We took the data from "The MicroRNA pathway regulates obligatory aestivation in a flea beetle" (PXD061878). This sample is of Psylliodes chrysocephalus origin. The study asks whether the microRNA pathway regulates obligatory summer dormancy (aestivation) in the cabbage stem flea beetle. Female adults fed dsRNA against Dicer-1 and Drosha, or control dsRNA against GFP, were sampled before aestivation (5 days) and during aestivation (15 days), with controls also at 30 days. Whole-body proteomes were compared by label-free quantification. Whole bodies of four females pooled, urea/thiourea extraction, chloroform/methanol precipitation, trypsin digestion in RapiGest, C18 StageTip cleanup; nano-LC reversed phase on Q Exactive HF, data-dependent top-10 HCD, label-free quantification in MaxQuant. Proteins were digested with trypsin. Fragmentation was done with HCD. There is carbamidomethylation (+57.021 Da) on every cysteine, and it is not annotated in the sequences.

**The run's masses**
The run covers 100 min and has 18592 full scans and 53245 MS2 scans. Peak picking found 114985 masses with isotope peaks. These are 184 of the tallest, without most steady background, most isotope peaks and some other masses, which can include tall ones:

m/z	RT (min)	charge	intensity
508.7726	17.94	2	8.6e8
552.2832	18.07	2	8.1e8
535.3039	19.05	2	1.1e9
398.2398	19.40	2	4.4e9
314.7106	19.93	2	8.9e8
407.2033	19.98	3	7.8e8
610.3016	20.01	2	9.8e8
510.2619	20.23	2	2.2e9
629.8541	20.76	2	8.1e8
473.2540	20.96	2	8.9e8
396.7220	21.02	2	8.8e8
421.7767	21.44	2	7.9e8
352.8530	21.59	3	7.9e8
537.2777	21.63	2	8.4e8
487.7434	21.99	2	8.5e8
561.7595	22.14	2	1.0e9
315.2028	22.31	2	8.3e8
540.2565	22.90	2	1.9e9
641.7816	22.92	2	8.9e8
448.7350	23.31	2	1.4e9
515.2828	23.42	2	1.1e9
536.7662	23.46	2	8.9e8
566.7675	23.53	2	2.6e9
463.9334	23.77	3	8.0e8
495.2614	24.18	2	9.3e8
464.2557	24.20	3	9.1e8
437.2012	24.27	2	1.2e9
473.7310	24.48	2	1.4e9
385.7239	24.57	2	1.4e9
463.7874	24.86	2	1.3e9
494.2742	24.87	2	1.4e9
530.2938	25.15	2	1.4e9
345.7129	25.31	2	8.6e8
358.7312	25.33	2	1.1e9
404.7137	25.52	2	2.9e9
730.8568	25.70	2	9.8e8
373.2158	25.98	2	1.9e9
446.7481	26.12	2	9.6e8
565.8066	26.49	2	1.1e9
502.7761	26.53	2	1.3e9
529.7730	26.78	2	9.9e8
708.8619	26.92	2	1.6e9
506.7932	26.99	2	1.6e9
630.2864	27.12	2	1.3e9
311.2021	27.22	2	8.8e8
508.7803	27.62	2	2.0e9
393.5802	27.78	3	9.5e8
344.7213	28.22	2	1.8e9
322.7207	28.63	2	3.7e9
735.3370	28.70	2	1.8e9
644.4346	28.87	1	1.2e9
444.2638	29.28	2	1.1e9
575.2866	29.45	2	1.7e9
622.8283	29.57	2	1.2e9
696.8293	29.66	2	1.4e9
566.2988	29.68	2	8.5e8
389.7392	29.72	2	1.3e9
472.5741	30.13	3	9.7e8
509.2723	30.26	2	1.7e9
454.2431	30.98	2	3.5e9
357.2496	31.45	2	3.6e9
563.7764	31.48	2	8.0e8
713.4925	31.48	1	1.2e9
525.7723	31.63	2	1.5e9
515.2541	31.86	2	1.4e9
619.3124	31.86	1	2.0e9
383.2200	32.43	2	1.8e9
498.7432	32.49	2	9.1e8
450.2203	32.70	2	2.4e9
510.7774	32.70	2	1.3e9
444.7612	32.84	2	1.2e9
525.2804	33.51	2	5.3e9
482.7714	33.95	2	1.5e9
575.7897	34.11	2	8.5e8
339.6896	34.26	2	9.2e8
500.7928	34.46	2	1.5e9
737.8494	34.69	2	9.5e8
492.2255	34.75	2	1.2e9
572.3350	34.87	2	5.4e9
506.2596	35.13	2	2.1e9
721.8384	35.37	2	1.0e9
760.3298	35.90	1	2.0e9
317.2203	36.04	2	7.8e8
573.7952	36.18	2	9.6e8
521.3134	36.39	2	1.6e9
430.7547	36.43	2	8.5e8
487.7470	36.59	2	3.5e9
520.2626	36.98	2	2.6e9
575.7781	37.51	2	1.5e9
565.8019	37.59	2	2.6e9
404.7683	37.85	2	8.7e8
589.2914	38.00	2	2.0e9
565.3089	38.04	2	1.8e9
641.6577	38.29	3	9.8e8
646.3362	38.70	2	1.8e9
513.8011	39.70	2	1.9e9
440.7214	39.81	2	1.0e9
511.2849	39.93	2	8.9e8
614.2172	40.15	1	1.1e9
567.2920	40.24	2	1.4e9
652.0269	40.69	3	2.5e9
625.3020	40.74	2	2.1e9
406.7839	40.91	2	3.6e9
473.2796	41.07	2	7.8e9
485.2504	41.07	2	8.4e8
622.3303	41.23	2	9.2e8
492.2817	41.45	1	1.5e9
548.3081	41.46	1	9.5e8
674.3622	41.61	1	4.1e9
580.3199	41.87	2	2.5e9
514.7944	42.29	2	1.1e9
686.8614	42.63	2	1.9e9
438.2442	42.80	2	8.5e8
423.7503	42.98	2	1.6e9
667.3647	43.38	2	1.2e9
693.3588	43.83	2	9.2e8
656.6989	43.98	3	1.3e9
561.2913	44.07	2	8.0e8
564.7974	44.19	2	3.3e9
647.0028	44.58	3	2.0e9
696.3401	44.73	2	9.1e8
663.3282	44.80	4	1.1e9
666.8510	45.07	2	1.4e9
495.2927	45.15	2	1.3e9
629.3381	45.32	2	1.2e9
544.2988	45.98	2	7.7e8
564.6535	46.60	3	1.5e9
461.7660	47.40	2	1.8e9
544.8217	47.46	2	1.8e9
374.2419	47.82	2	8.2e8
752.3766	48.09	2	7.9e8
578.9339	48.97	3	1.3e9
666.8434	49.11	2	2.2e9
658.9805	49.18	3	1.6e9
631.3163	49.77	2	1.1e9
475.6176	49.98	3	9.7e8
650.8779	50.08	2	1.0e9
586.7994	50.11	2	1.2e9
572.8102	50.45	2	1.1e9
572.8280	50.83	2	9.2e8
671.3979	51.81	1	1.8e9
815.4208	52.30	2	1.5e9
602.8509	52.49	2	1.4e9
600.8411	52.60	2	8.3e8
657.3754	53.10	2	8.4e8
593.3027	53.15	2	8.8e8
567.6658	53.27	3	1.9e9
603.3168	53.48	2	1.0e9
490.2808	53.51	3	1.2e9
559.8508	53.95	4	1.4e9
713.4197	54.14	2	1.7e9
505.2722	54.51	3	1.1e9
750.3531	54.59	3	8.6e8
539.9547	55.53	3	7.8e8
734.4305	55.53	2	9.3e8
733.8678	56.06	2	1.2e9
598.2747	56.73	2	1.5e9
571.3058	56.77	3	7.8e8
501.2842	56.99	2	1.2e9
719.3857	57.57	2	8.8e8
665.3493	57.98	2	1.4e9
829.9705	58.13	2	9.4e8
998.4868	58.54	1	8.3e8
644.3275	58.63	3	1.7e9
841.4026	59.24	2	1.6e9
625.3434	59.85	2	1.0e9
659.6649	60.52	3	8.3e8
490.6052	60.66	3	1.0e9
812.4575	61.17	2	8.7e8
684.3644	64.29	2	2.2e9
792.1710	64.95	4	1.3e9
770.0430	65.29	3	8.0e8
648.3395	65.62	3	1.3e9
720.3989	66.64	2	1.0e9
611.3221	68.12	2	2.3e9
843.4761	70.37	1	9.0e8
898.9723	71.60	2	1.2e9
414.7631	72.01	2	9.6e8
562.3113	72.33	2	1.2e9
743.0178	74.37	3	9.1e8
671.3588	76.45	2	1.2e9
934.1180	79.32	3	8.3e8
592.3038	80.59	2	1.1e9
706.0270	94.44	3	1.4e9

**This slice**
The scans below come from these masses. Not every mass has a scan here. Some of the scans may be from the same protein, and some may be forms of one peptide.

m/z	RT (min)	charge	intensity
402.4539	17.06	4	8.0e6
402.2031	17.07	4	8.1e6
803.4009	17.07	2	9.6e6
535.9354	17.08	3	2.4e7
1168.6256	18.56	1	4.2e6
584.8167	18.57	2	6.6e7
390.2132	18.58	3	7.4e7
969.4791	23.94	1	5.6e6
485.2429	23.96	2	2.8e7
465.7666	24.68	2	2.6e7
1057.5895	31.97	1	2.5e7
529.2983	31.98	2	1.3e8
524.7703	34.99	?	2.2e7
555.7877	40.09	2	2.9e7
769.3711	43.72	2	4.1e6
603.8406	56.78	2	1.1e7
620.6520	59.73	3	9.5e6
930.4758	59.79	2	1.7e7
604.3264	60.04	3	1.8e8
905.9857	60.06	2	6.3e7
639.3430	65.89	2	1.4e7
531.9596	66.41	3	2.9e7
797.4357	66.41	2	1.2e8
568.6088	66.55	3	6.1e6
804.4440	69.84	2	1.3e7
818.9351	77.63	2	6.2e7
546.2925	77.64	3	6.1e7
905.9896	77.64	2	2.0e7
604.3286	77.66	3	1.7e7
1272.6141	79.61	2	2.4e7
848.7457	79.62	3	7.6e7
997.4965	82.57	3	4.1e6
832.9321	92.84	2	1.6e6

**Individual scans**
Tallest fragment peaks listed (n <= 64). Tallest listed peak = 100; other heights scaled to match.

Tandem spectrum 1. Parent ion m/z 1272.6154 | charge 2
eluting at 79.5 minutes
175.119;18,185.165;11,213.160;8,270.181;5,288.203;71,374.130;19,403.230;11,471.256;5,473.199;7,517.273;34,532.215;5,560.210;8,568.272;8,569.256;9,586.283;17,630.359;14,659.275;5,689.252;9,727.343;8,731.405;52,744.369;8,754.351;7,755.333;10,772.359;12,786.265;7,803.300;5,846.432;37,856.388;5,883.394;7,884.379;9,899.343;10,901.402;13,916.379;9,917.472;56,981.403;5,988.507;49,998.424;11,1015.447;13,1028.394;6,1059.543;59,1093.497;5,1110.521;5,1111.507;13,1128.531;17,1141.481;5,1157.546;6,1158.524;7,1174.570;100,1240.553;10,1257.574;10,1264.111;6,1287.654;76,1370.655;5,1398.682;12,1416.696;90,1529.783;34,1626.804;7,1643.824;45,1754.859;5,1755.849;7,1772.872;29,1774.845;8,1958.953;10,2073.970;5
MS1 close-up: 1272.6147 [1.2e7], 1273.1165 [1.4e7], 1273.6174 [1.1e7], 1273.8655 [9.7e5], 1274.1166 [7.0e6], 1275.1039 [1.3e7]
Peptide candidates:
1) LVGSNDWENLEIDAAADTINDLR - 99%
Identified fragments: {"175.119": "y1", "185.165": "a2", "213.160": "b2", "270.181": "b3", "288.203": "y2", "374.130": "internal-GSND", "403.230": "y3", "471.256": "b5", "517.273": "y4", "568.272": "b6-H2O", "569.256": "b6-NH3", "586.283": "b6", "630.359": "y5", "731.405": "y6", "744.369": "a7", "754.351": "b7-H2O", "755.333": "b7-NH3", "772.359": "b7", "846.432": "y7", "883.394": "b8-H2O", "884.379": "b8-NH3", "901.402": "b8", "917.472": "y8", "988.507": "y9", "998.424": "b9-NH3", "1015.447": "b9", "1059.543": "y10", "1110.521": "b10-H2O", "1111.507": "b10-NH3", "1128.531": "b10", "1157.546": "y11-NH3", "1174.570": "y11", "1240.553": "b11-NH3", "1257.574": "b11", "1264.111": "precursor-NH3++", "1287.654": "y12", "1370.655": "b12", "1398.682": "y13-H2O", "1416.696": "y13", "1529.783": "y14", "1626.804": "y15-NH3", "1643.824": "y15", "1754.859": "y16-H2O", "1755.849": "y16-NH3", "1772.872": "y16", "1958.953": "y17", "2073.970": "y18"}

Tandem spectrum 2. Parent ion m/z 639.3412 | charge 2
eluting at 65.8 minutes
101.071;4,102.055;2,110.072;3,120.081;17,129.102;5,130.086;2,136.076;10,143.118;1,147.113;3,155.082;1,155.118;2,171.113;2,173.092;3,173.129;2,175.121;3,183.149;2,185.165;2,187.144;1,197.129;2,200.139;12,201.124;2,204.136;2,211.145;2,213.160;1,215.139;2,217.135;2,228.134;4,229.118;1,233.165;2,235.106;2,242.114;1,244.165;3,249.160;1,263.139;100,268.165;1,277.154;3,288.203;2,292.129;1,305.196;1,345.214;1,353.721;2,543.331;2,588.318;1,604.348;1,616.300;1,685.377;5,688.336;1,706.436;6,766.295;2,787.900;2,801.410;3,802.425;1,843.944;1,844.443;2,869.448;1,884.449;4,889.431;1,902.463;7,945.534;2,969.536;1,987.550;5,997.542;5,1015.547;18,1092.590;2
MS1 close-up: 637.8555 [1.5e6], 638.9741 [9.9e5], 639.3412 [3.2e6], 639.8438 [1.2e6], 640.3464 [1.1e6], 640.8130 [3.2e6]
Peptide candidates:
1) KGPLFEETLPF - 65%
Identified fragments: {"102.055": "imm. E", "120.081": "imm. F", "155.082": "internal-GP", "183.149": "internal-PL-CO", "187.144": "internal-TL-CO", "197.129": "internal-TL-H2O", "211.145": "internal-PL", "215.139": "internal-TL", "263.139": "y2", "268.165": "internal-GPL", "543.331": "b5", "616.300": "internal-PLFEE", "801.410": "b7", "884.449": "b8-H2O", "902.463": "b8", "987.550": "a9", "997.542": "b9-H2O", "1015.547": "b9"}

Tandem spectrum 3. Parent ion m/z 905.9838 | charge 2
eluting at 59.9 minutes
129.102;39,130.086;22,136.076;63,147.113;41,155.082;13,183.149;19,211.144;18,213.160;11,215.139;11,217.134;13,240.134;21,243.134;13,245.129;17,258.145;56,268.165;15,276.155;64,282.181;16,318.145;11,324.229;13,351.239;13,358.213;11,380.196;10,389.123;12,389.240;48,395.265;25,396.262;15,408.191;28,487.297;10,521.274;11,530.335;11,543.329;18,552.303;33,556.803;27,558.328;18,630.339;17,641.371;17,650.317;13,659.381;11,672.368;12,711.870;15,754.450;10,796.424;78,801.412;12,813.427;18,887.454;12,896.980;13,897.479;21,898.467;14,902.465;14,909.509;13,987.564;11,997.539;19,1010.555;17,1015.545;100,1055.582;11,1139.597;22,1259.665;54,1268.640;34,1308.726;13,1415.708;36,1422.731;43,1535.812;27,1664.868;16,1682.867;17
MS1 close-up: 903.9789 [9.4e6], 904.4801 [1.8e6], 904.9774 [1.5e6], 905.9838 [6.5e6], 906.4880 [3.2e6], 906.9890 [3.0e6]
Peptide candidates:
1) KGPLFEETLPFYIEK - 99%
Identified fragments: {"129.102": "y1-H2O", "130.086": "y1-NH3", "136.076": "imm. Y", "147.113": "y1", "155.082": "internal-GP", "183.149": "internal-PL-CO", "211.144": "internal-PL", "215.139": "internal-TL", "217.134": "internal-PF-CO", "243.134": "internal-IE", "245.129": "internal-PF", "258.145": "y2-H2O", "268.165": "internal-GPL", "276.155": "y2", "358.213": "internal-PLF", "389.240": "y3", "396.262": "b4", "408.191": "internal-PFY", "521.274": "internal-LPFY", "543.329": "b5", "552.303": "y4", "556.803": "b10++", "630.339": "b11++", "650.317": "internal-PFYIE", "672.368": "b6", "711.870": "b12++", "796.424": "y6", "801.412": "b7", "813.427": "y13++", "896.980": "precursor-H2O++", "897.479": "precursor-NH3++", "902.465": "b8", "909.509": "y7", "997.539": "b9-H2O", "1010.555": "y8", "1015.545": "b9", "1139.597": "y9", "1259.665": "b11", "1268.640": "y10", "1415.708": "y11", "1422.731": "b12", "1535.812": "b13", "1664.868": "b14", "1682.867": "y14"}

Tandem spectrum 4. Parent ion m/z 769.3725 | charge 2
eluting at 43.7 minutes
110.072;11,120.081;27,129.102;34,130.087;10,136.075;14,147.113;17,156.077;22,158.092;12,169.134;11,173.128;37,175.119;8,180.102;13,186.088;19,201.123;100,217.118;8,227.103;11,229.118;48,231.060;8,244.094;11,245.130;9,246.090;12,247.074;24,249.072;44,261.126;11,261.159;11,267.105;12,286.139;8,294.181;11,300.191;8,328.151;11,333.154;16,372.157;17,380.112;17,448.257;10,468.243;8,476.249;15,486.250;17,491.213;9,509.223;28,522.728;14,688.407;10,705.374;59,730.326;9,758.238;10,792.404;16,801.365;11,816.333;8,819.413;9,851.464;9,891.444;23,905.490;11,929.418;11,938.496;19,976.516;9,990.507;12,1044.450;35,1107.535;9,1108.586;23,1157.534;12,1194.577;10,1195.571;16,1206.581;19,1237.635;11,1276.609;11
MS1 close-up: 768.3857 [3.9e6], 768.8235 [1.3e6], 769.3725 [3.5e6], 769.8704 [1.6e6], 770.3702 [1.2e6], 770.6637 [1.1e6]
Peptide candidates:
1) LM[+15.9949]AEAWTLEATER with an M+1 precursor - 30%
Identified fragments: {"158.092": "y1-NH3", "175.119": "y1", "261.126": "b2", "468.243": "b5-CH4SO", "476.249": "y4", "801.365": "b7-H2O", "819.413": "y7", "1276.609": "y11"}

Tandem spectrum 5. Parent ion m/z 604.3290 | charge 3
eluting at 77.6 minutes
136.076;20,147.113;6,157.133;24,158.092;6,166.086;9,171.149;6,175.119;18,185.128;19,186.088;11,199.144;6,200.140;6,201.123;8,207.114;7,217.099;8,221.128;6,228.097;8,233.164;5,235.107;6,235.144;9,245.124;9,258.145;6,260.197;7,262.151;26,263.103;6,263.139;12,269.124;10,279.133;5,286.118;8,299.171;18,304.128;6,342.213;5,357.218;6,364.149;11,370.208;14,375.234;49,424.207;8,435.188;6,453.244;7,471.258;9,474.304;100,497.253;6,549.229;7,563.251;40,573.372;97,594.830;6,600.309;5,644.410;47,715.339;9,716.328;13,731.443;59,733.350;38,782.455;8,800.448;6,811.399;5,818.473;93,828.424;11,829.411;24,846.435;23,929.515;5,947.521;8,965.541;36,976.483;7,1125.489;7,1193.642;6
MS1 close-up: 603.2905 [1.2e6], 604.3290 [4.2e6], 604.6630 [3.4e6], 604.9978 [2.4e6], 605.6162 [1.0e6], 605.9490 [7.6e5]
Peptide candidates:
1) LANATFDIFSSAVVLSR - 99%
Identified fragments: {"157.133": "a2", "158.092": "y1-NH3", "171.149": "internal-VV-CO", "175.119": "y1", "185.128": "b2", "186.088": "internal-AN", "199.144": "internal-VV", "201.123": "internal-LS", "207.114": "internal-FS-CO", "217.099": "internal-FS-H2O", "235.107": "internal-FS", "245.124": "y2-NH3", "258.145": "internal-SAV", "262.151": "y2", "263.103": "internal-FD", "299.171": "b3", "342.213": "a4", "364.149": "internal-TFD", "370.208": "b4", "375.234": "y3", "435.188": "internal-ATFD", "453.244": "b5-H2O", "471.258": "b5", "474.304": "y4", "573.372": "y5", "600.309": "b6-H2O", "644.410": "y6", "715.339": "b7-H2O", "716.328": "b7-NH3", "731.443": "y7", "733.350": "b7", "818.473": "y8", "828.424": "b8-H2O", "829.411": "b8-NH3", "846.435": "b8", "965.541": "y9", "976.483": "b9-NH3", "1193.642": "y11"}

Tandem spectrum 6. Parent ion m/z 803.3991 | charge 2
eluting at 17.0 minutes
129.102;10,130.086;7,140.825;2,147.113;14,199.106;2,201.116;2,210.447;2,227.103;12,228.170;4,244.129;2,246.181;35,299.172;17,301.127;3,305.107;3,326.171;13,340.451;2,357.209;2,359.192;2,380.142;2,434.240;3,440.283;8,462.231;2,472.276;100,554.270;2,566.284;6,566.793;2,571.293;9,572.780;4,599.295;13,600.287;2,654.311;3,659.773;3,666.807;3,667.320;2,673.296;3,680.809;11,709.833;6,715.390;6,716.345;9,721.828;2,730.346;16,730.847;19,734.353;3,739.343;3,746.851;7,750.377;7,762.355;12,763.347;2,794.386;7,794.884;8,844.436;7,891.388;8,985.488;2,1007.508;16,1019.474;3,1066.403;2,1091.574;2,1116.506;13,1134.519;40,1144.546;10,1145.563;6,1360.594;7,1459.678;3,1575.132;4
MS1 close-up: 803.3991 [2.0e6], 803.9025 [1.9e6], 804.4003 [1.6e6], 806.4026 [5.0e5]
Peptide candidates:
1) IGQYHYEKDPEVK - 99%
Identified fragments: {"129.102": "y1-H2O", "130.086": "y1-NH3", "147.113": "y1", "199.106": "internal-PE-CO", "227.103": "internal-PE", "228.170": "y2-H2O", "244.129": "internal-KD", "246.181": "y2", "299.172": "b3", "301.127": "internal-YH", "326.171": "internal-PEV", "357.209": "y3-H2O", "434.240": "a4", "462.231": "b4", "472.276": "y4", "571.293": "a5", "572.780": "y9++", "599.295": "b5", "654.311": "y10++", "680.809": "b11++", "709.833": "y11-NH3++", "715.390": "y6", "721.828": "b12-NH3++", "730.346": "b12++", "730.847": "b12++ iso1", "734.353": "a6", "746.851": "y12++", "762.355": "b6", "794.386": "precursor-H2O++", "794.884": "precursor-NH3++", "844.436": "y7", "891.388": "b7", "1007.508": "y8", "1019.474": "b8", "1116.506": "b9-H2O", "1134.519": "b9", "1144.546": "y9", "1360.594": "b11", "1459.678": "b12"}

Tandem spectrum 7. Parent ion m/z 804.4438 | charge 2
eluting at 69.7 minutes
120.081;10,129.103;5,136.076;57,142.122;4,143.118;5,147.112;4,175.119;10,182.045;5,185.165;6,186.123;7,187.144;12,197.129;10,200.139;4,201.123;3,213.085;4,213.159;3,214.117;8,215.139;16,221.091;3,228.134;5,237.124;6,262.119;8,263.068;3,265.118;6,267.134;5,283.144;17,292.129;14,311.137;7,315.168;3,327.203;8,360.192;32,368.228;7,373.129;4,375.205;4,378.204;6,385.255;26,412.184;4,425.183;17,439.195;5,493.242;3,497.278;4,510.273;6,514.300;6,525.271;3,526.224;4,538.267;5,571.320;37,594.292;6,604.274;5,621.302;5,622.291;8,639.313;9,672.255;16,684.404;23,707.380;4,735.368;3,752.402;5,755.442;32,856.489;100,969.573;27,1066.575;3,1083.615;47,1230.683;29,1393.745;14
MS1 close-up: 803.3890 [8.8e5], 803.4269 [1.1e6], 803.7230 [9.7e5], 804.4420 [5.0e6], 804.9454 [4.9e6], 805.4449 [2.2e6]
Peptide candidates:
1) LTYFNITALGEPVR[+14.0157] - 35%
2) LTYFNITALGE[+14.0157]PVR - 10%
These differ only in where the modification sits.
Identified fragments (best match): {"120.081": "imm. F", "136.076": "imm. Y", "187.144": "a2", "197.129": "b2-H2O", "200.139": "internal-NI-CO", "215.139": "b2", "228.134": "internal-NI", "237.124": "internal-TY-CO", "262.119": "internal-FN", "265.118": "internal-TY", "283.144": "internal-YF-CO", "311.137": "internal-YF", "360.192": "b3-H2O", "368.228": "y3-NH3", "375.205": "internal-FNI", "378.204": "b3", "385.255": "y3", "412.184": "internal-TYF", "425.183": "internal-YFN", "497.278": "a4", "514.300": "y4", "525.271": "b4", "538.267": "internal-YFNI", "571.320": "y5", "621.302": "b5-H2O", "622.291": "b5-NH3", "639.313": "b5", "684.404": "y6", "735.368": "b6-NH3", "752.402": "b6", "755.442": "y7", "856.489": "y8", "969.573": "y9", "1083.615": "y10", "1230.683": "y11", "1393.745": "y12"}

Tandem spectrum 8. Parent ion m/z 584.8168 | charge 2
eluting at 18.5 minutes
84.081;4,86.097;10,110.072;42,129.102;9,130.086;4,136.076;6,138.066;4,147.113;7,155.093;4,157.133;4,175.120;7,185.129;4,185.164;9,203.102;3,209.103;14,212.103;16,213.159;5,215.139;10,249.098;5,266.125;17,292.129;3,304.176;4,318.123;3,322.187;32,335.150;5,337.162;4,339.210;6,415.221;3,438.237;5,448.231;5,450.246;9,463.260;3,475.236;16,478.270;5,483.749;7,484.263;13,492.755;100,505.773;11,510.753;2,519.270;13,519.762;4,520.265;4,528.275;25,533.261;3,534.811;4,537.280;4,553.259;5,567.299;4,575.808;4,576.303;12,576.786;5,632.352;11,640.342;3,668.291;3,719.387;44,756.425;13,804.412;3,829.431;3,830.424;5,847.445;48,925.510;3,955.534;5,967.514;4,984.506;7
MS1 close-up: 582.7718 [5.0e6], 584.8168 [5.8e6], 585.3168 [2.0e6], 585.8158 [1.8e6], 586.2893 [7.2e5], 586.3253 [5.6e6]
Peptide candidates:
1) IAHQSLAICR - 99%
Identified fragments: {"86.097": "imm. L/I", "110.072": "imm. H", "157.133": "a2", "175.120": "y1", "185.129": "b2", "209.103": "internal-AH", "266.125": "internal-HQ", "304.176": "b3-H2O", "318.123": "y2-NH3", "322.187": "b3", "335.150": "y2", "337.162": "internal-AHQ", "415.221": "y7-H2O++", "448.231": "y3", "450.246": "b4", "483.749": "y8-H2O++", "492.755": "y8++", "519.270": "y4", "519.762": "y9-NH3++", "520.265": "y9-NH3++ iso1", "528.275": "y9++", "537.280": "b5", "575.808": "precursor-H2O++", "576.303": "precursor-NH3++", "632.352": "y5", "719.387": "y6", "829.431": "y7-H2O", "830.424": "y7-NH3", "847.445": "y7", "984.506": "y8"}

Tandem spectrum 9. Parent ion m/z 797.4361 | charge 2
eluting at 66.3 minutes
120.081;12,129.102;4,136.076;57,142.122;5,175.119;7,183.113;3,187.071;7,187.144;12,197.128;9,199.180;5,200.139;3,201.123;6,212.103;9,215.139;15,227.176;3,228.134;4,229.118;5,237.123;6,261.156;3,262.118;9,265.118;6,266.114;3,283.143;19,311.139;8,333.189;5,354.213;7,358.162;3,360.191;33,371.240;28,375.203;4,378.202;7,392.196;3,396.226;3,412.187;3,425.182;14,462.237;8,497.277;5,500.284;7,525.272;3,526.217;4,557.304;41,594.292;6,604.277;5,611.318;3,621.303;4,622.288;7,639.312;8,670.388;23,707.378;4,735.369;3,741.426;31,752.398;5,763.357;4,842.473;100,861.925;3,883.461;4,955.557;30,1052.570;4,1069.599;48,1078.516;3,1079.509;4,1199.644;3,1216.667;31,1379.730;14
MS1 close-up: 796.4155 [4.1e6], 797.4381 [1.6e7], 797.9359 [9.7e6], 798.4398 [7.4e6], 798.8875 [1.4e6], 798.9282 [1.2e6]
Peptide candidates:
1) LTYFNITALGEPVR - 99%
Identified fragments: {"120.081": "imm. F", "136.076": "imm. Y", "175.119": "y1", "187.071": "internal-GE", "187.144": "a2", "197.128": "b2-H2O", "200.139": "internal-NI-CO", "215.139": "b2", "228.134": "internal-NI", "237.123": "internal-TY-CO", "262.118": "internal-FN", "265.118": "internal-TY", "283.143": "internal-YF-CO", "311.139": "internal-YF", "354.213": "y3-NH3", "360.191": "b3-H2O", "371.240": "y3", "375.203": "internal-FNI", "378.202": "b3", "412.187": "internal-TYF", "425.182": "internal-YFN", "497.277": "a4", "500.284": "y4", "525.272": "b4", "557.304": "y5", "611.318": "a5", "621.303": "b5-H2O", "622.288": "b5-NH3", "639.312": "b5", "670.388": "y6", "735.369": "b6-NH3", "741.426": "y7", "752.398": "b6", "842.473": "y8", "955.557": "y9", "1052.570": "y10-NH3", "1069.599": "y10", "1199.644": "y11-NH3", "1216.667": "y11", "1379.730": "y12"}

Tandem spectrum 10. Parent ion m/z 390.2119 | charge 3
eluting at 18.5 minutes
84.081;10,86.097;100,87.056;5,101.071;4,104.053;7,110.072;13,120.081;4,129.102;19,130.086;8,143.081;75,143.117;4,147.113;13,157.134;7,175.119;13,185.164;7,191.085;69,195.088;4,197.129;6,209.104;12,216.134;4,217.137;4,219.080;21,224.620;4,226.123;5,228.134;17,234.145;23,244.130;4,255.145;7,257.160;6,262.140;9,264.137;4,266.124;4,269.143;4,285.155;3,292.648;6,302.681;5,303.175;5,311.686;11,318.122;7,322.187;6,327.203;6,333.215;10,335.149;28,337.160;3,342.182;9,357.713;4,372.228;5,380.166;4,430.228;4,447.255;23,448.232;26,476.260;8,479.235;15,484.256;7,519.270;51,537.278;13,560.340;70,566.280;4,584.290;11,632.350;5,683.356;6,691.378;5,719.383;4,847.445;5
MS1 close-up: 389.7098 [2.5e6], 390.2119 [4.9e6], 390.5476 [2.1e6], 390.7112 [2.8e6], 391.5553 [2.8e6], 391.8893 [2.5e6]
Same neutral mass as scan 8, at another charge and at about the same time. Shared peaks include scan 8's b5, y1, y2, y3, y4, y5, y6 and y7.
Peptide candidates:
1) IAHQSLAICR - 99%
Identified fragments: {"86.097": "imm. L/I", "101.071": "imm. Q", "110.072": "imm. H", "157.134": "a2", "175.119": "y1", "224.620": "y3++", "269.143": "b5++", "318.122": "y2-NH3", "322.187": "b3", "335.149": "y2", "337.160": "internal-AHQ", "448.232": "y3", "519.270": "y4", "537.278": "b5", "632.350": "y5", "719.383": "y6", "847.445": "y7"}

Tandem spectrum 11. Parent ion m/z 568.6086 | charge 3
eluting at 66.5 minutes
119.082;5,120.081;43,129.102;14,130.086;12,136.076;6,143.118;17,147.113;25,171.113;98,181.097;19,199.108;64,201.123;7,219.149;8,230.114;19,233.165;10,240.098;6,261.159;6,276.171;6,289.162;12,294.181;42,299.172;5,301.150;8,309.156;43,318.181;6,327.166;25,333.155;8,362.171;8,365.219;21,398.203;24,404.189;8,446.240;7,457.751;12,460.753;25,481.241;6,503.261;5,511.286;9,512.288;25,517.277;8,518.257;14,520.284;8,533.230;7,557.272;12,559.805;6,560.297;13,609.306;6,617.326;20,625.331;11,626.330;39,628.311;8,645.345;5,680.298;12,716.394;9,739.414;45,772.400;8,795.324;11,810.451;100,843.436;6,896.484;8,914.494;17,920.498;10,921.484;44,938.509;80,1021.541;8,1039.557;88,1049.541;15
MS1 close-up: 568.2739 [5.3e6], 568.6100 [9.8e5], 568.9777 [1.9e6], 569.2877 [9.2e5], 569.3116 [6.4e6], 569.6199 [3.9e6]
Peptide candidates:
1) FILSYGNIDFEDNR with an M+1 precursor - 85%
Identified fragments: {"120.081": "imm. F", "136.076": "imm. Y", "233.165": "a2", "261.159": "b2", "289.162": "y2", "404.189": "y3", "533.230": "y4", "680.298": "y5", "795.324": "y6"}

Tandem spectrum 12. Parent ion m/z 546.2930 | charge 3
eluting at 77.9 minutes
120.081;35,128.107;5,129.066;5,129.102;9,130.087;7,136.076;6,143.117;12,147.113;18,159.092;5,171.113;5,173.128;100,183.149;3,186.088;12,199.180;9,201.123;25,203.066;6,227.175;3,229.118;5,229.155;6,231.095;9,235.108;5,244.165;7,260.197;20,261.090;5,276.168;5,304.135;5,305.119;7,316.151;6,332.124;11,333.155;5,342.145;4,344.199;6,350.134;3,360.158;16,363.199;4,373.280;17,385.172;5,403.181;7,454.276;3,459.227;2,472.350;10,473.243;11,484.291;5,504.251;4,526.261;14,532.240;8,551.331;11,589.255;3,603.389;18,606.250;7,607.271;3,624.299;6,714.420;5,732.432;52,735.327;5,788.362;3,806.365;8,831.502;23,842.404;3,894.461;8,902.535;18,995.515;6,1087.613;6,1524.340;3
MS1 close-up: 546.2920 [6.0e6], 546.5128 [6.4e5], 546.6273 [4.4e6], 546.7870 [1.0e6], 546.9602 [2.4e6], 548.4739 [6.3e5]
Peptide candidates:
1) SIDSFGQAVEMVLIK - 99%
Identified fragments: {"120.081": "imm. F", "129.102": "y1-H2O", "130.087": "y1-NH3", "143.117": "internal-AV-CO", "147.113": "y1", "171.113": "internal-AV", "173.128": "a2", "186.088": "internal-GQ", "199.180": "internal-LI-CO", "201.123": "b2", "203.066": "internal-DS", "227.175": "internal-LI", "229.118": "internal-ID", "235.108": "internal-SF", "260.197": "y2", "261.090": "internal-EM", "316.151": "b3", "332.124": "internal-DSF-H2O", "333.155": "internal-FGQ", "342.145": "internal-VEM-H2O", "344.199": "internal-MVL", "350.134": "internal-DSF", "360.158": "internal-VEM", "373.280": "y3", "385.172": "b4-H2O", "403.181": "b4", "459.227": "internal-VEMV", "472.350": "y4", "473.243": "internal-EMVL", "532.240": "b5-H2O", "589.255": "b6-H2O", "603.389": "y5", "607.271": "b6", "714.420": "y6-H2O", "732.432": "y6", "735.327": "b7", "788.362": "b8-H2O", "806.365": "b8", "831.502": "y7", "902.535": "y8", "1087.613": "y10"}

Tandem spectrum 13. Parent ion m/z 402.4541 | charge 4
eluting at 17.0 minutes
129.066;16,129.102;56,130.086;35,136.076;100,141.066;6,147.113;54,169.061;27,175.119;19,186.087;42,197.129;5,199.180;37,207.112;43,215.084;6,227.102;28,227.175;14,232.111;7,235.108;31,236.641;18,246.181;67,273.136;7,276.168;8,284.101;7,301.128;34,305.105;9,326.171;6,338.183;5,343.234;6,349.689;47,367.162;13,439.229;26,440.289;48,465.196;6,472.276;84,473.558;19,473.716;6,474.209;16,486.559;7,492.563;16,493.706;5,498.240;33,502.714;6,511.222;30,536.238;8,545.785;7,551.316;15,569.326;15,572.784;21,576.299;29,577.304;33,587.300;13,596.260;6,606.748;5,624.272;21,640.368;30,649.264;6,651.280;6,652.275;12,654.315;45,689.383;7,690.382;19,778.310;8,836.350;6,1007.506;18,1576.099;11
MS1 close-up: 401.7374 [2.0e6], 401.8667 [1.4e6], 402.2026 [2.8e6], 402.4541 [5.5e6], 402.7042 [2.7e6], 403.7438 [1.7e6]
Peptide candidates:
1) IGQYHYEKDPEVK with an M+1 precursor - 99%
Identified fragments: {"129.102": "y1-H2O", "130.086": "y1-NH3", "136.076": "imm. Y", "147.113": "y1", "236.641": "y4++", "246.181": "y2", "326.171": "internal-PEV", "349.689": "y6-NH3++", "472.276": "y4", "498.240": "y12+++", "536.238": "internal-YEKD", "572.784": "y9++", "587.300": "y5", "654.315": "y10++", "1007.506": "y8"}

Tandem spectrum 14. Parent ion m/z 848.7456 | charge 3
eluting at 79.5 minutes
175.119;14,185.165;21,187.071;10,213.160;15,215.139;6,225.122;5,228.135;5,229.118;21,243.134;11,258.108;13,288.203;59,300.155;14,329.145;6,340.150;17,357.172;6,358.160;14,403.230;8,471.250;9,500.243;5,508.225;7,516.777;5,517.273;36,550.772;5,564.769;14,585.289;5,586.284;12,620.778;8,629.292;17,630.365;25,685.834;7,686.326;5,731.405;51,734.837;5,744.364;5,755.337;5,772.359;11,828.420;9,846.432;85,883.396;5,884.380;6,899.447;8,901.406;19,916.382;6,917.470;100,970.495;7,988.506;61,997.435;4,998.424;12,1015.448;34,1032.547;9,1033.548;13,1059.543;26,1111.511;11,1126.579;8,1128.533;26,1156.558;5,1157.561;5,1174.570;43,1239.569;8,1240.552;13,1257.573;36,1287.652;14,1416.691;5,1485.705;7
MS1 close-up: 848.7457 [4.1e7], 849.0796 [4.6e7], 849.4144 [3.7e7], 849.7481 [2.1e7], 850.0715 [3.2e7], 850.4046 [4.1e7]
The same neutral mass as scan 1, at another charge and at about the same time. Shared peaks include that scan's y6, y7, y8, y9, y10, y11, y12 and y13.
Peptide candidates:
1) LVGSNDWENLEIDAAADTINDLR - 99%
Identified fragments: {"175.119": "y1", "185.165": "a2", "187.071": "internal-DA", "213.160": "b2", "215.139": "internal-TI", "225.122": "internal-LE-H2O", "228.135": "internal-NL", "229.118": "internal-ID", "243.134": "internal-LE", "258.108": "internal-DAA", "288.203": "y2", "300.155": "internal-IDA", "329.145": "internal-DAAA", "340.150": "internal-EID-H2O", "358.160": "internal-EID", "403.230": "y3", "500.243": "y4-NH3", "517.273": "y4", "586.284": "b6", "731.405": "y6", "744.364": "a7", "755.337": "b7-NH3", "772.359": "b7", "828.420": "y7-H2O", "846.432": "y7", "883.396": "b8-H2O", "884.380": "b8-NH3", "901.406": "b8", "917.470": "y8", "970.495": "y9-H2O", "988.506": "y9", "997.435": "b9-H2O", "998.424": "b9-NH3", "1015.448": "b9", "1059.543": "y10", "1111.511": "b10-NH3", "1128.533": "b10", "1156.558": "y11-H2O", "1157.561": "y11-H2O iso1", "1174.570": "y11", "1239.569": "b11-H2O", "1240.552": "b11-NH3", "1257.573": "b11", "1287.652": "y12", "1416.691": "y13"}

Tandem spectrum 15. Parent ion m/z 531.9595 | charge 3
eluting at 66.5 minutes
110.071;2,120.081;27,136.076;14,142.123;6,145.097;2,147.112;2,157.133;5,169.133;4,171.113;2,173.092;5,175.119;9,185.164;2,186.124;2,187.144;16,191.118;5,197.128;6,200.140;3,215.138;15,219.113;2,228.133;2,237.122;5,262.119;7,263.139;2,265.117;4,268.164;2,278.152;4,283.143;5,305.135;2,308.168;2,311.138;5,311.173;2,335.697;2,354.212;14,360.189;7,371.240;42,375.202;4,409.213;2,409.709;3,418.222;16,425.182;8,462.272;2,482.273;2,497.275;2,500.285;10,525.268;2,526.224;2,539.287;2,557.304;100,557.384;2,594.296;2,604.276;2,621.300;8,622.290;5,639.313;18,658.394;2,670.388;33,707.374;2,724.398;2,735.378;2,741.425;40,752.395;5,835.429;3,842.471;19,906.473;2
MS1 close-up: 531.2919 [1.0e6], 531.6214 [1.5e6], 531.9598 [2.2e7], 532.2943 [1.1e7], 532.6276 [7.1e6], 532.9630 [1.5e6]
The same neutral mass as scan 9, at another charge and at about the same time. Recurring here: that scan's b6, y1, y3, y4, y5, y6, y7 and y8.
Peptide candidates:
1) LTYFNITALGEPVR - 99%
Identified fragments: {"120.081": "imm. F", "136.076": "imm. Y", "145.097": "internal-TA-CO", "171.113": "internal-LG", "173.092": "internal-TA", "175.119": "y1", "186.124": "y3++", "187.144": "a2", "197.128": "b2-H2O", "200.140": "internal-NI-CO", "215.138": "b2", "228.133": "internal-NI", "237.122": "internal-TY-CO", "262.119": "internal-FN", "265.117": "internal-TY", "283.143": "internal-YF-CO", "311.138": "internal-YF", "335.697": "y6++", "354.212": "y3-NH3", "360.189": "b3-H2O", "371.240": "y3", "375.202": "internal-FNI", "425.182": "internal-YFN", "482.273": "y4-H2O", "497.275": "a4", "500.285": "y4", "525.268": "b4", "539.287": "y5-H2O", "557.304": "y5", "621.300": "b5-H2O", "622.290": "b5-NH3", "639.313": "b5", "670.388": "y6", "724.398": "y7-NH3", "735.378": "b6-NH3", "741.425": "y7", "752.395": "b6", "835.429": "b7-H2O", "842.471": "y8", "906.473": "b8-H2O"}

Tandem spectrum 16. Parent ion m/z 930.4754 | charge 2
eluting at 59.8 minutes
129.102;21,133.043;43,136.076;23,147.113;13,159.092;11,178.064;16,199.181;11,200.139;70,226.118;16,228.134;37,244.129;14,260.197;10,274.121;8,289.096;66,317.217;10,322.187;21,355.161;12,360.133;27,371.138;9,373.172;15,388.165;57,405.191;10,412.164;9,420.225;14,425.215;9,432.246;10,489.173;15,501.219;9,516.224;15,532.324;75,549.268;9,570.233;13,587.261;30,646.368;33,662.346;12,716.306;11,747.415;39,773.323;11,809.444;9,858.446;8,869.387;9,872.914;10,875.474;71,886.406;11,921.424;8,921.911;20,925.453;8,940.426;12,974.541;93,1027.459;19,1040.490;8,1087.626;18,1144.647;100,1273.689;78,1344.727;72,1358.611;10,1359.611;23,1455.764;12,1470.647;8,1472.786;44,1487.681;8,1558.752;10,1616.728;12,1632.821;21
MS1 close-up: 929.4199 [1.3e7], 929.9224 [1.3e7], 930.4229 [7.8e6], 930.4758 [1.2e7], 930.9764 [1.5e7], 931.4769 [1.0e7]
Peptide candidates:
1) NLCQAEGIVQTNPLRF - 99%
Identified fragments: {"133.043": "imm. C(cam)", "200.139": "a2", "228.134": "b2", "274.121": "internal-LC", "289.096": "internal-CQ", "322.187": "y2", "360.133": "internal-CQA", "371.138": "b3-NH3", "388.165": "b3", "489.173": "internal-CQAE", "516.224": "b4", "532.324": "y4", "570.233": "b5-NH3", "587.261": "b5", "646.368": "y5", "716.306": "b6", "747.415": "y6", "773.323": "b7", "858.446": "y7-NH3", "869.387": "b8-NH3", "875.474": "y7", "886.406": "b8", "974.541": "y8", "1087.626": "y9", "1144.647": "y10", "1273.689": "y11", "1344.727": "y12", "1455.764": "y13-NH3", "1472.786": "y13", "1632.821": "y14"}

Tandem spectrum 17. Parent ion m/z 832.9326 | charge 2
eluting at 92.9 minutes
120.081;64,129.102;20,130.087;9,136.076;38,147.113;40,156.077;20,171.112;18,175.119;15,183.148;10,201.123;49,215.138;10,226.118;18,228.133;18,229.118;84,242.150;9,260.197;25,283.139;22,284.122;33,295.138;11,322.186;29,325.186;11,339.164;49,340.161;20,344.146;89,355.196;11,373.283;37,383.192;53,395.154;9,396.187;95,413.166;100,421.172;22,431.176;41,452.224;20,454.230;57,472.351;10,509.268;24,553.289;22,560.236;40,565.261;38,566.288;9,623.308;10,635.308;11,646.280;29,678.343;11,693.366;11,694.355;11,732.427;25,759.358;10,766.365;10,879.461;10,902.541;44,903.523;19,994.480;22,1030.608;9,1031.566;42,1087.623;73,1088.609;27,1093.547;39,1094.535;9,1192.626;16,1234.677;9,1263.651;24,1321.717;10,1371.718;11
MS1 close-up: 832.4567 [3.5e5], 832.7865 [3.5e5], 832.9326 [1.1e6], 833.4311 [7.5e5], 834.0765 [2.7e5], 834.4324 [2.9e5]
Relative to scan 12, this peptide measures about 27.99 Da heavier. Recurring here: scan 12's y1, y2, y3, y4, y6, y8 and y10. Moved by the same mass: scan 12's b2 to 229.118, b3 to 344.146, b4 to 431.176.
Peptide candidates:
1) [+27.9949]-SIDSFGQAVEMVLIK - 60%
2) S[+27.9949]IDSFGQAVEMVLIK - 30%
These differ only in where the modification sits.
Identified fragments (best match): {"120.081": "imm. F", "129.102": "y1-H2O", "130.087": "y1-NH3", "147.113": "y1", "171.112": "internal-AV", "201.123": "a2", "229.118": "b2", "260.197": "y2", "344.146": "b3", "373.283": "y3", "413.166": "b4-H2O", "431.176": "b4", "472.351": "y4", "560.236": "b5-H2O", "732.427": "y6", "902.541": "y8", "1030.608": "y9", "1087.623": "y10", "1234.677": "y11", "1321.717": "y12"}

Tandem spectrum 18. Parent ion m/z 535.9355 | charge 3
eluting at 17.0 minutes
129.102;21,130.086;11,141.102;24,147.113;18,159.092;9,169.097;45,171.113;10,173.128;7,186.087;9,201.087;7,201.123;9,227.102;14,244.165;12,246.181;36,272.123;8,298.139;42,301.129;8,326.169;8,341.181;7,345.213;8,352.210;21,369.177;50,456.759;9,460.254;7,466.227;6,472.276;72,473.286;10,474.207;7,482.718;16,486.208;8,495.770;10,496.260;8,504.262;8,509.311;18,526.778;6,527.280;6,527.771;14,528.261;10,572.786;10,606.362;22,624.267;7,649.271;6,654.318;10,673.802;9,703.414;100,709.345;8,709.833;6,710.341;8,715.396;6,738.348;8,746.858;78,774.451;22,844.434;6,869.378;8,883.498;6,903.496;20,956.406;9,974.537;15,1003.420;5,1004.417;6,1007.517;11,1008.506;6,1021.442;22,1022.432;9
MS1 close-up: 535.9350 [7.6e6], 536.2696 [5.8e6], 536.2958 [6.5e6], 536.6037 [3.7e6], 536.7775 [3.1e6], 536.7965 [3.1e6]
The same neutral mass as scan 6, in a different charge state and at about the same time. The peaks in common include scan 6's y1, y2, y4, y6, y7, y9++, y10++ and y12++.
Peptide candidates:
1) IGQYHYEKDPEVK - 99%
Identified fragments: {"129.102": "y1-H2O", "130.086": "y1-NH3", "147.113": "y1", "171.113": "b2", "246.181": "y2", "326.169": "internal-PEV", "341.181": "internal-KDP", "472.276": "y4", "486.208": "internal-GQYH", "572.786": "y9++", "654.318": "y10++", "709.345": "y11-H2O++", "709.833": "y11-NH3++", "710.341": "y11-NH3++ iso1", "715.396": "y6", "738.348": "y12-NH3++", "746.858": "y12++", "844.434": "y7"}

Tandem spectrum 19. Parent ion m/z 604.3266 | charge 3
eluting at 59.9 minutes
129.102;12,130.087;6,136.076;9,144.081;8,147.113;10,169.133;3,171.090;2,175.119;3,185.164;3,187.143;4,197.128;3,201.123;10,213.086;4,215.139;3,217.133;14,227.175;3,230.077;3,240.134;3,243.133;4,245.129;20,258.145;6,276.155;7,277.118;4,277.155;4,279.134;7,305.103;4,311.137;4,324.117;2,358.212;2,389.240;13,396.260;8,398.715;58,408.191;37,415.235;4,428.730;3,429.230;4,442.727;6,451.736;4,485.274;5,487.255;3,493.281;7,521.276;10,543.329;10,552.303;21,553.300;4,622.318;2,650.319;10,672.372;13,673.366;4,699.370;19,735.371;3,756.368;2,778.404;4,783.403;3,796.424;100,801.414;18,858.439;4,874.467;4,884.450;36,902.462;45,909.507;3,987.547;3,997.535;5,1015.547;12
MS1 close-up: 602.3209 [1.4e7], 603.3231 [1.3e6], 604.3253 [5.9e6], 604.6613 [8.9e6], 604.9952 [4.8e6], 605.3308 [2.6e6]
Same neutral mass as scan 3, in a different charge state and at about the same time. The peaks in common include scan 3's b8, b9, y1, y2, y3, y4, y6 and y7.
Peptide candidates:
1) KGPLFEETLPFYIEK - 99%
Identified fragments: {"129.102": "y1-H2O", "130.087": "y1-NH3", "136.076": "imm. Y", "147.113": "y1", "187.143": "internal-TL-CO", "197.128": "internal-TL-H2O", "215.139": "internal-TL", "217.133": "internal-PF-CO", "243.133": "internal-IE", "245.129": "internal-PF", "258.145": "y2-H2O", "276.155": "y2", "277.118": "internal-FE", "277.155": "internal-YI", "311.137": "internal-FY", "358.212": "internal-PLF", "389.240": "y3", "396.260": "b4", "398.715": "y6++", "408.191": "internal-PFY", "415.235": "internal-GPLF", "442.727": "b8-H2O++", "451.736": "b8++", "487.255": "internal-PLFE", "521.276": "internal-LPFY", "543.329": "b5", "552.303": "y4", "650.319": "internal-PFYIE", "672.372": "b6", "699.370": "y5", "783.403": "b7-H2O", "796.424": "y6", "801.414": "b7", "874.467": "a8", "884.450": "b8-H2O", "902.462": "b8", "909.507": "y7", "987.547": "a9", "997.535": "b9-H2O", "1015.547": "b9"}

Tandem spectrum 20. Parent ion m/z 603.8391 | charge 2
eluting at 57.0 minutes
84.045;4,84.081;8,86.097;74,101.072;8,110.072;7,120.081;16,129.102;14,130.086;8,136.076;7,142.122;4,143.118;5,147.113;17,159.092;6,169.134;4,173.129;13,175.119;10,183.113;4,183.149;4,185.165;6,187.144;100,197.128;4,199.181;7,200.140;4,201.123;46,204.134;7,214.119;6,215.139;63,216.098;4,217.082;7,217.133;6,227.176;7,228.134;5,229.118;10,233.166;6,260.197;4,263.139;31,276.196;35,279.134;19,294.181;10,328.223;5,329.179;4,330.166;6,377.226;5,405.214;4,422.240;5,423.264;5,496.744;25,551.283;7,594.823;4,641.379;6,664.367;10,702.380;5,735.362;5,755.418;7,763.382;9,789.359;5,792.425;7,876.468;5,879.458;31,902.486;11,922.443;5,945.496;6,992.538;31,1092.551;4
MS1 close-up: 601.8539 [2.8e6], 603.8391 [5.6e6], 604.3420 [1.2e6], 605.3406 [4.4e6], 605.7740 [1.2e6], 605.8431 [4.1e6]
Peptide candidates:
1) TLLSQLEQFK - 99%
Identified fragments: {"84.045": "imm. E-H2O", "84.081": "imm. K-NH3", "86.097": "imm. L/I", "101.072": "imm. Q", "120.081": "imm. F", "129.102": "y1-H2O", "130.086": "y1-NH3", "147.113": "y1", "173.129": "internal-LS-CO", "183.113": "internal-LS-H2O", "187.144": "a2", "197.128": "b2-H2O", "199.181": "internal-LL-CO", "201.123": "internal-LS", "215.139": "b2", "216.098": "internal-SQ", "227.176": "internal-LL", "294.181": "y2", "328.223": "b3", "329.179": "internal-LSQ", "405.214": "y3-NH3", "422.240": "y3", "551.283": "y4", "664.367": "y5", "792.425": "y6", "879.458": "y7", "992.538": "y8"}

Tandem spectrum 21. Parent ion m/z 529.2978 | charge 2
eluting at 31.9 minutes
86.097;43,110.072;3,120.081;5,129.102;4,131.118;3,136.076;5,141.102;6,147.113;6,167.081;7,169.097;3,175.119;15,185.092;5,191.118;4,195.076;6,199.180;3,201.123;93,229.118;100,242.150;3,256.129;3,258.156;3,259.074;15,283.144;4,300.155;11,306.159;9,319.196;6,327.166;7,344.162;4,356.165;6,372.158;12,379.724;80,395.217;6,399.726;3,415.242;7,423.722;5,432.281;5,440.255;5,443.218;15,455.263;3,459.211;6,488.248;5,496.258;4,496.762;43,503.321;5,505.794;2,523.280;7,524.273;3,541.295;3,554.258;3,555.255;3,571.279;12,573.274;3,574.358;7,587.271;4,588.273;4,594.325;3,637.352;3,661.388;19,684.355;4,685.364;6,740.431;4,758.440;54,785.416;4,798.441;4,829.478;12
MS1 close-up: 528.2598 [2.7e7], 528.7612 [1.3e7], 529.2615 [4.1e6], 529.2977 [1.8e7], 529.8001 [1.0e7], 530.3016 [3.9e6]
Peptide candidates:
1) DLAPSAALTAK - 99%
Identified fragments: {"86.097": "imm. L/I", "129.102": "y1-H2O", "141.102": "internal-AP-CO", "147.113": "y1", "167.081": "internal-PS-H2O", "169.097": "internal-AP", "185.092": "internal-PS", "201.123": "a2", "229.118": "b2", "256.129": "internal-APS", "300.155": "b3", "319.196": "y3", "327.166": "internal-APSA", "379.724": "y8++", "415.242": "y9++", "432.281": "y4", "503.321": "y5", "541.295": "internal-PSAALT", "574.358": "y6", "661.388": "y7", "740.431": "y8-H2O", "758.440": "y8", "829.478": "y9"}

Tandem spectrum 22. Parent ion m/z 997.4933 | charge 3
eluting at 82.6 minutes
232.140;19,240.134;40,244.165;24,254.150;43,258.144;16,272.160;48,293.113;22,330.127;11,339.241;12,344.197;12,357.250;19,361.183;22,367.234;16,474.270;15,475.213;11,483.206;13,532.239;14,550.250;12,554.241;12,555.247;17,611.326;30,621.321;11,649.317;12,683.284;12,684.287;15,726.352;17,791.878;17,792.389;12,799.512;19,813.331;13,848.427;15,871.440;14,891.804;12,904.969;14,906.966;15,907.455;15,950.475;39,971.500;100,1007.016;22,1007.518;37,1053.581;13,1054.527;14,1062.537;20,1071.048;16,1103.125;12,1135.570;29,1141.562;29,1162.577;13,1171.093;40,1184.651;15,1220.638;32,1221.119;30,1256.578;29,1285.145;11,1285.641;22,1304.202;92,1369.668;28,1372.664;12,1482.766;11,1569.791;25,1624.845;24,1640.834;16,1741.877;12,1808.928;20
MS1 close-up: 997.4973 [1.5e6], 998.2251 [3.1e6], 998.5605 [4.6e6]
Peptide candidates:
1) GSLYEVAEQLSATASLLDSSQLDHIEGR with an M+1 precursor - 99%
Identified fragments: {"232.140": "y2", "240.134": "b3-H2O", "254.150": "internal-LSA-H2O", "258.144": "b3", "272.160": "internal-LSA", "293.113": "internal-YE", "361.183": "y3", "474.270": "y4", "532.239": "b5-H2O", "550.250": "b5", "611.326": "y5", "621.321": "a6", "649.317": "b6", "726.352": "y6", "871.440": "y16++", "906.966": "y17++", "950.475": "y18++", "1007.016": "y19++", "1007.518": "y19++ iso1", "1054.527": "y9", "1062.537": "y20-NH3++", "1071.048": "y20++", "1135.570": "y21++", "1141.562": "y10", "1162.577": "y22-NH3++", "1171.093": "y22++", "1220.638": "y23++", "1256.578": "y11", "1285.145": "y24++", "1285.641": "y24++ iso1", "1369.668": "y12", "1482.766": "y13", "1569.791": "y14", "1640.834": "y15", "1741.877": "y16"}

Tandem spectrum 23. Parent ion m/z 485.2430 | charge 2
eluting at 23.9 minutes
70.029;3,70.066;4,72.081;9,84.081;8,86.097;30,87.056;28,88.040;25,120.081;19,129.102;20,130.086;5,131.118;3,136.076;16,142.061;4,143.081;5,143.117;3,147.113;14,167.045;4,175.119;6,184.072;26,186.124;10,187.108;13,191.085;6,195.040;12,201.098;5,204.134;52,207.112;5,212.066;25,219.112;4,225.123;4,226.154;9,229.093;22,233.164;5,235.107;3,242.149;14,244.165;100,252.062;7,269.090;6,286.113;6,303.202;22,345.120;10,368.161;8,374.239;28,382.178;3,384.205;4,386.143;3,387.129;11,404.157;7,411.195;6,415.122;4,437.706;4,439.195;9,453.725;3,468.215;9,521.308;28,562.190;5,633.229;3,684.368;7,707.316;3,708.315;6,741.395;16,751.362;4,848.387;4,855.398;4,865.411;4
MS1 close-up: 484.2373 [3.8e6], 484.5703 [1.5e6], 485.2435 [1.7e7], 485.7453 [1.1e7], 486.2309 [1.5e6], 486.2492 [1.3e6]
Peptide candidates:
1) NNGYFAVGK - 99%
Identified fragments: {"72.081": "imm. V", "84.081": "imm. K-NH3", "87.056": "a1", "120.081": "imm. F", "129.102": "y1-H2O", "130.086": "y1-NH3", "136.076": "imm. Y", "147.113": "y1", "186.124": "y2-H2O", "187.108": "y2-NH3", "201.098": "a2", "204.134": "y2", "212.066": "b2-NH3", "219.112": "internal-FA", "229.093": "b2", "269.090": "b3-NH3", "286.113": "b3", "303.202": "y3", "368.161": "internal-GYF", "374.239": "y4", "382.178": "internal-YFA", "439.195": "internal-GYFA", "521.308": "y5", "684.368": "y6", "741.395": "y7"}

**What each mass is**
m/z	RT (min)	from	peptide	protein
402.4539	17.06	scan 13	IGQYHYEKDPEVK with an M+1 precursor	glutathione transferase (A0A9P0G3H6)
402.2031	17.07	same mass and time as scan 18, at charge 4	IGQYHYEKDPEVK	glutathione transferase (A0A9P0G3H6)
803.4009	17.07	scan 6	IGQYHYEKDPEVK	glutathione transferase (A0A9P0G3H6)
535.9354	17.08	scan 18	IGQYHYEKDPEVK	glutathione transferase (A0A9P0G3H6)
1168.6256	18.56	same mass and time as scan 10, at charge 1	IAHQSLAICR	glutathione transferase (A0A9P0G3H6)
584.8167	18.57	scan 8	IAHQSLAICR	glutathione transferase (A0A9P0G3H6)
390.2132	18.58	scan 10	IAHQSLAICR	glutathione transferase (A0A9P0G3H6)
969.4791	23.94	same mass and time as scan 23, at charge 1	NNGYFAVGK	glutathione transferase (A0A9P0G3H6)
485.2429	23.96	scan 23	NNGYFAVGK	glutathione transferase (A0A9P0G3H6)
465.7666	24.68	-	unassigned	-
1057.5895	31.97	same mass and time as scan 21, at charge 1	DLAPSAALTAK	Very long-chain specific acyl-CoA dehydrogenase, mitochondrial (A0A9P0CMP5)
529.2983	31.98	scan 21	DLAPSAALTAK	Very long-chain specific acyl-CoA dehydrogenase, mitochondrial (A0A9P0CMP5)
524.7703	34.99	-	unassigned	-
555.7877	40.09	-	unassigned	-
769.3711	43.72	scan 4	LM[+15.9949]AEAWTLEATER with an M+1 precursor (only a guess)	Very long-chain specific acyl-CoA dehydrogenase, mitochondrial (A0A9P0CMP5), if the peptide is right
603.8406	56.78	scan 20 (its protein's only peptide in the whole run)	TLLSQLEQFK	Dynactin subunit 2 (A0A9P0CDM1) (rests on one peptide)
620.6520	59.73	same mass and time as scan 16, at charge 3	NLCQAEGIVQTNPLRF	Very long-chain specific acyl-CoA dehydrogenase, mitochondrial (A0A9P0CMP5)
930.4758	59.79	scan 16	NLCQAEGIVQTNPLRF	Very long-chain specific acyl-CoA dehydrogenase, mitochondrial (A0A9P0CMP5)
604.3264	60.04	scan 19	KGPLFEETLPFYIEK	glutathione transferase (A0A9P0G3H6)
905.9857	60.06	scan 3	KGPLFEETLPFYIEK	glutathione transferase (A0A9P0G3H6)
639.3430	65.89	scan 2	KGPLFEETLPF (uncertain)	glutathione transferase (A0A9P0G3H6), if the peptide is right
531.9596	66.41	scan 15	LTYFNITALGEPVR	glutathione transferase (A0A9P0G3H6)
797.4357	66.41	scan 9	LTYFNITALGEPVR	glutathione transferase (A0A9P0G3H6)
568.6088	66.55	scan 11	FILSYGNIDFEDNR with an M+1 precursor	glutathione transferase (A0A9P0G3H6)
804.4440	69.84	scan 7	LTYFNITALGEPVR[+14.0157] (only a guess)	glutathione transferase (A0A9P0G3H6), if the peptide is right
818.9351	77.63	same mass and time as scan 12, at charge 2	SIDSFGQAVEMVLIK	Very long-chain specific acyl-CoA dehydrogenase, mitochondrial (A0A9P0CMP5)
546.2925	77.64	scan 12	SIDSFGQAVEMVLIK	Very long-chain specific acyl-CoA dehydrogenase, mitochondrial (A0A9P0CMP5)
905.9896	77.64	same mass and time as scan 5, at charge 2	LANATFDIFSSAVVLSR	Very long-chain specific acyl-CoA dehydrogenase, mitochondrial (A0A9P0CMP5)
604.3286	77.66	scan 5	LANATFDIFSSAVVLSR	Very long-chain specific acyl-CoA dehydrogenase, mitochondrial (A0A9P0CMP5)
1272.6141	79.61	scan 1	LVGSNDWENLEIDAAADTINDLR	glutathione transferase (A0A9P0G3H6)
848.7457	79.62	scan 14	LVGSNDWENLEIDAAADTINDLR	glutathione transferase (A0A9P0G3H6)
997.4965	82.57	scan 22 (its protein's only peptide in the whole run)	GSLYEVAEQLSATASLLDSSQLDHIEGR with an M+1 precursor	Dynactin subunit 2 (A0A9P0CDM1) (rests on one peptide)
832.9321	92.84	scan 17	[+27.9949]-SIDSFGQAVEMVLIK (site uncertain)	Very long-chain specific acyl-CoA dehydrogenase, mitochondrial (A0A9P0CMP5)

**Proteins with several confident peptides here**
- Scans 1, 3, 6, 8, 9, 10, 11, 13, 14, 15, 18, 19 and 23: 7 peptides of glutathione transferase (PSYICH_LOCUS1989, A0A9P0G3H6). These scans cover residues 7-34, 64-73, 81-103, 106-118, 122-136 and 144-152 of its 207 residues. Scans 2 and 7 may belong here too.
- Scans 5, 12, 16, 17 and 21: 4 peptides of Very long-chain specific acyl-CoA dehydrogenase, mitochondrial (PSYICH_LOCUS4411, A0A9P0CMP5). These scans cover residues 504-529, 544-560 and 615-630 of its 630 residues. Scan 4 may belong here too.
- Scans 20 and 22: 2 peptides of Dynactin subunit 2 (PSYICH_LOCUS235, A0A9P0CDM1). These scans cover residues 171-180 and 248-275 of its 396 residues.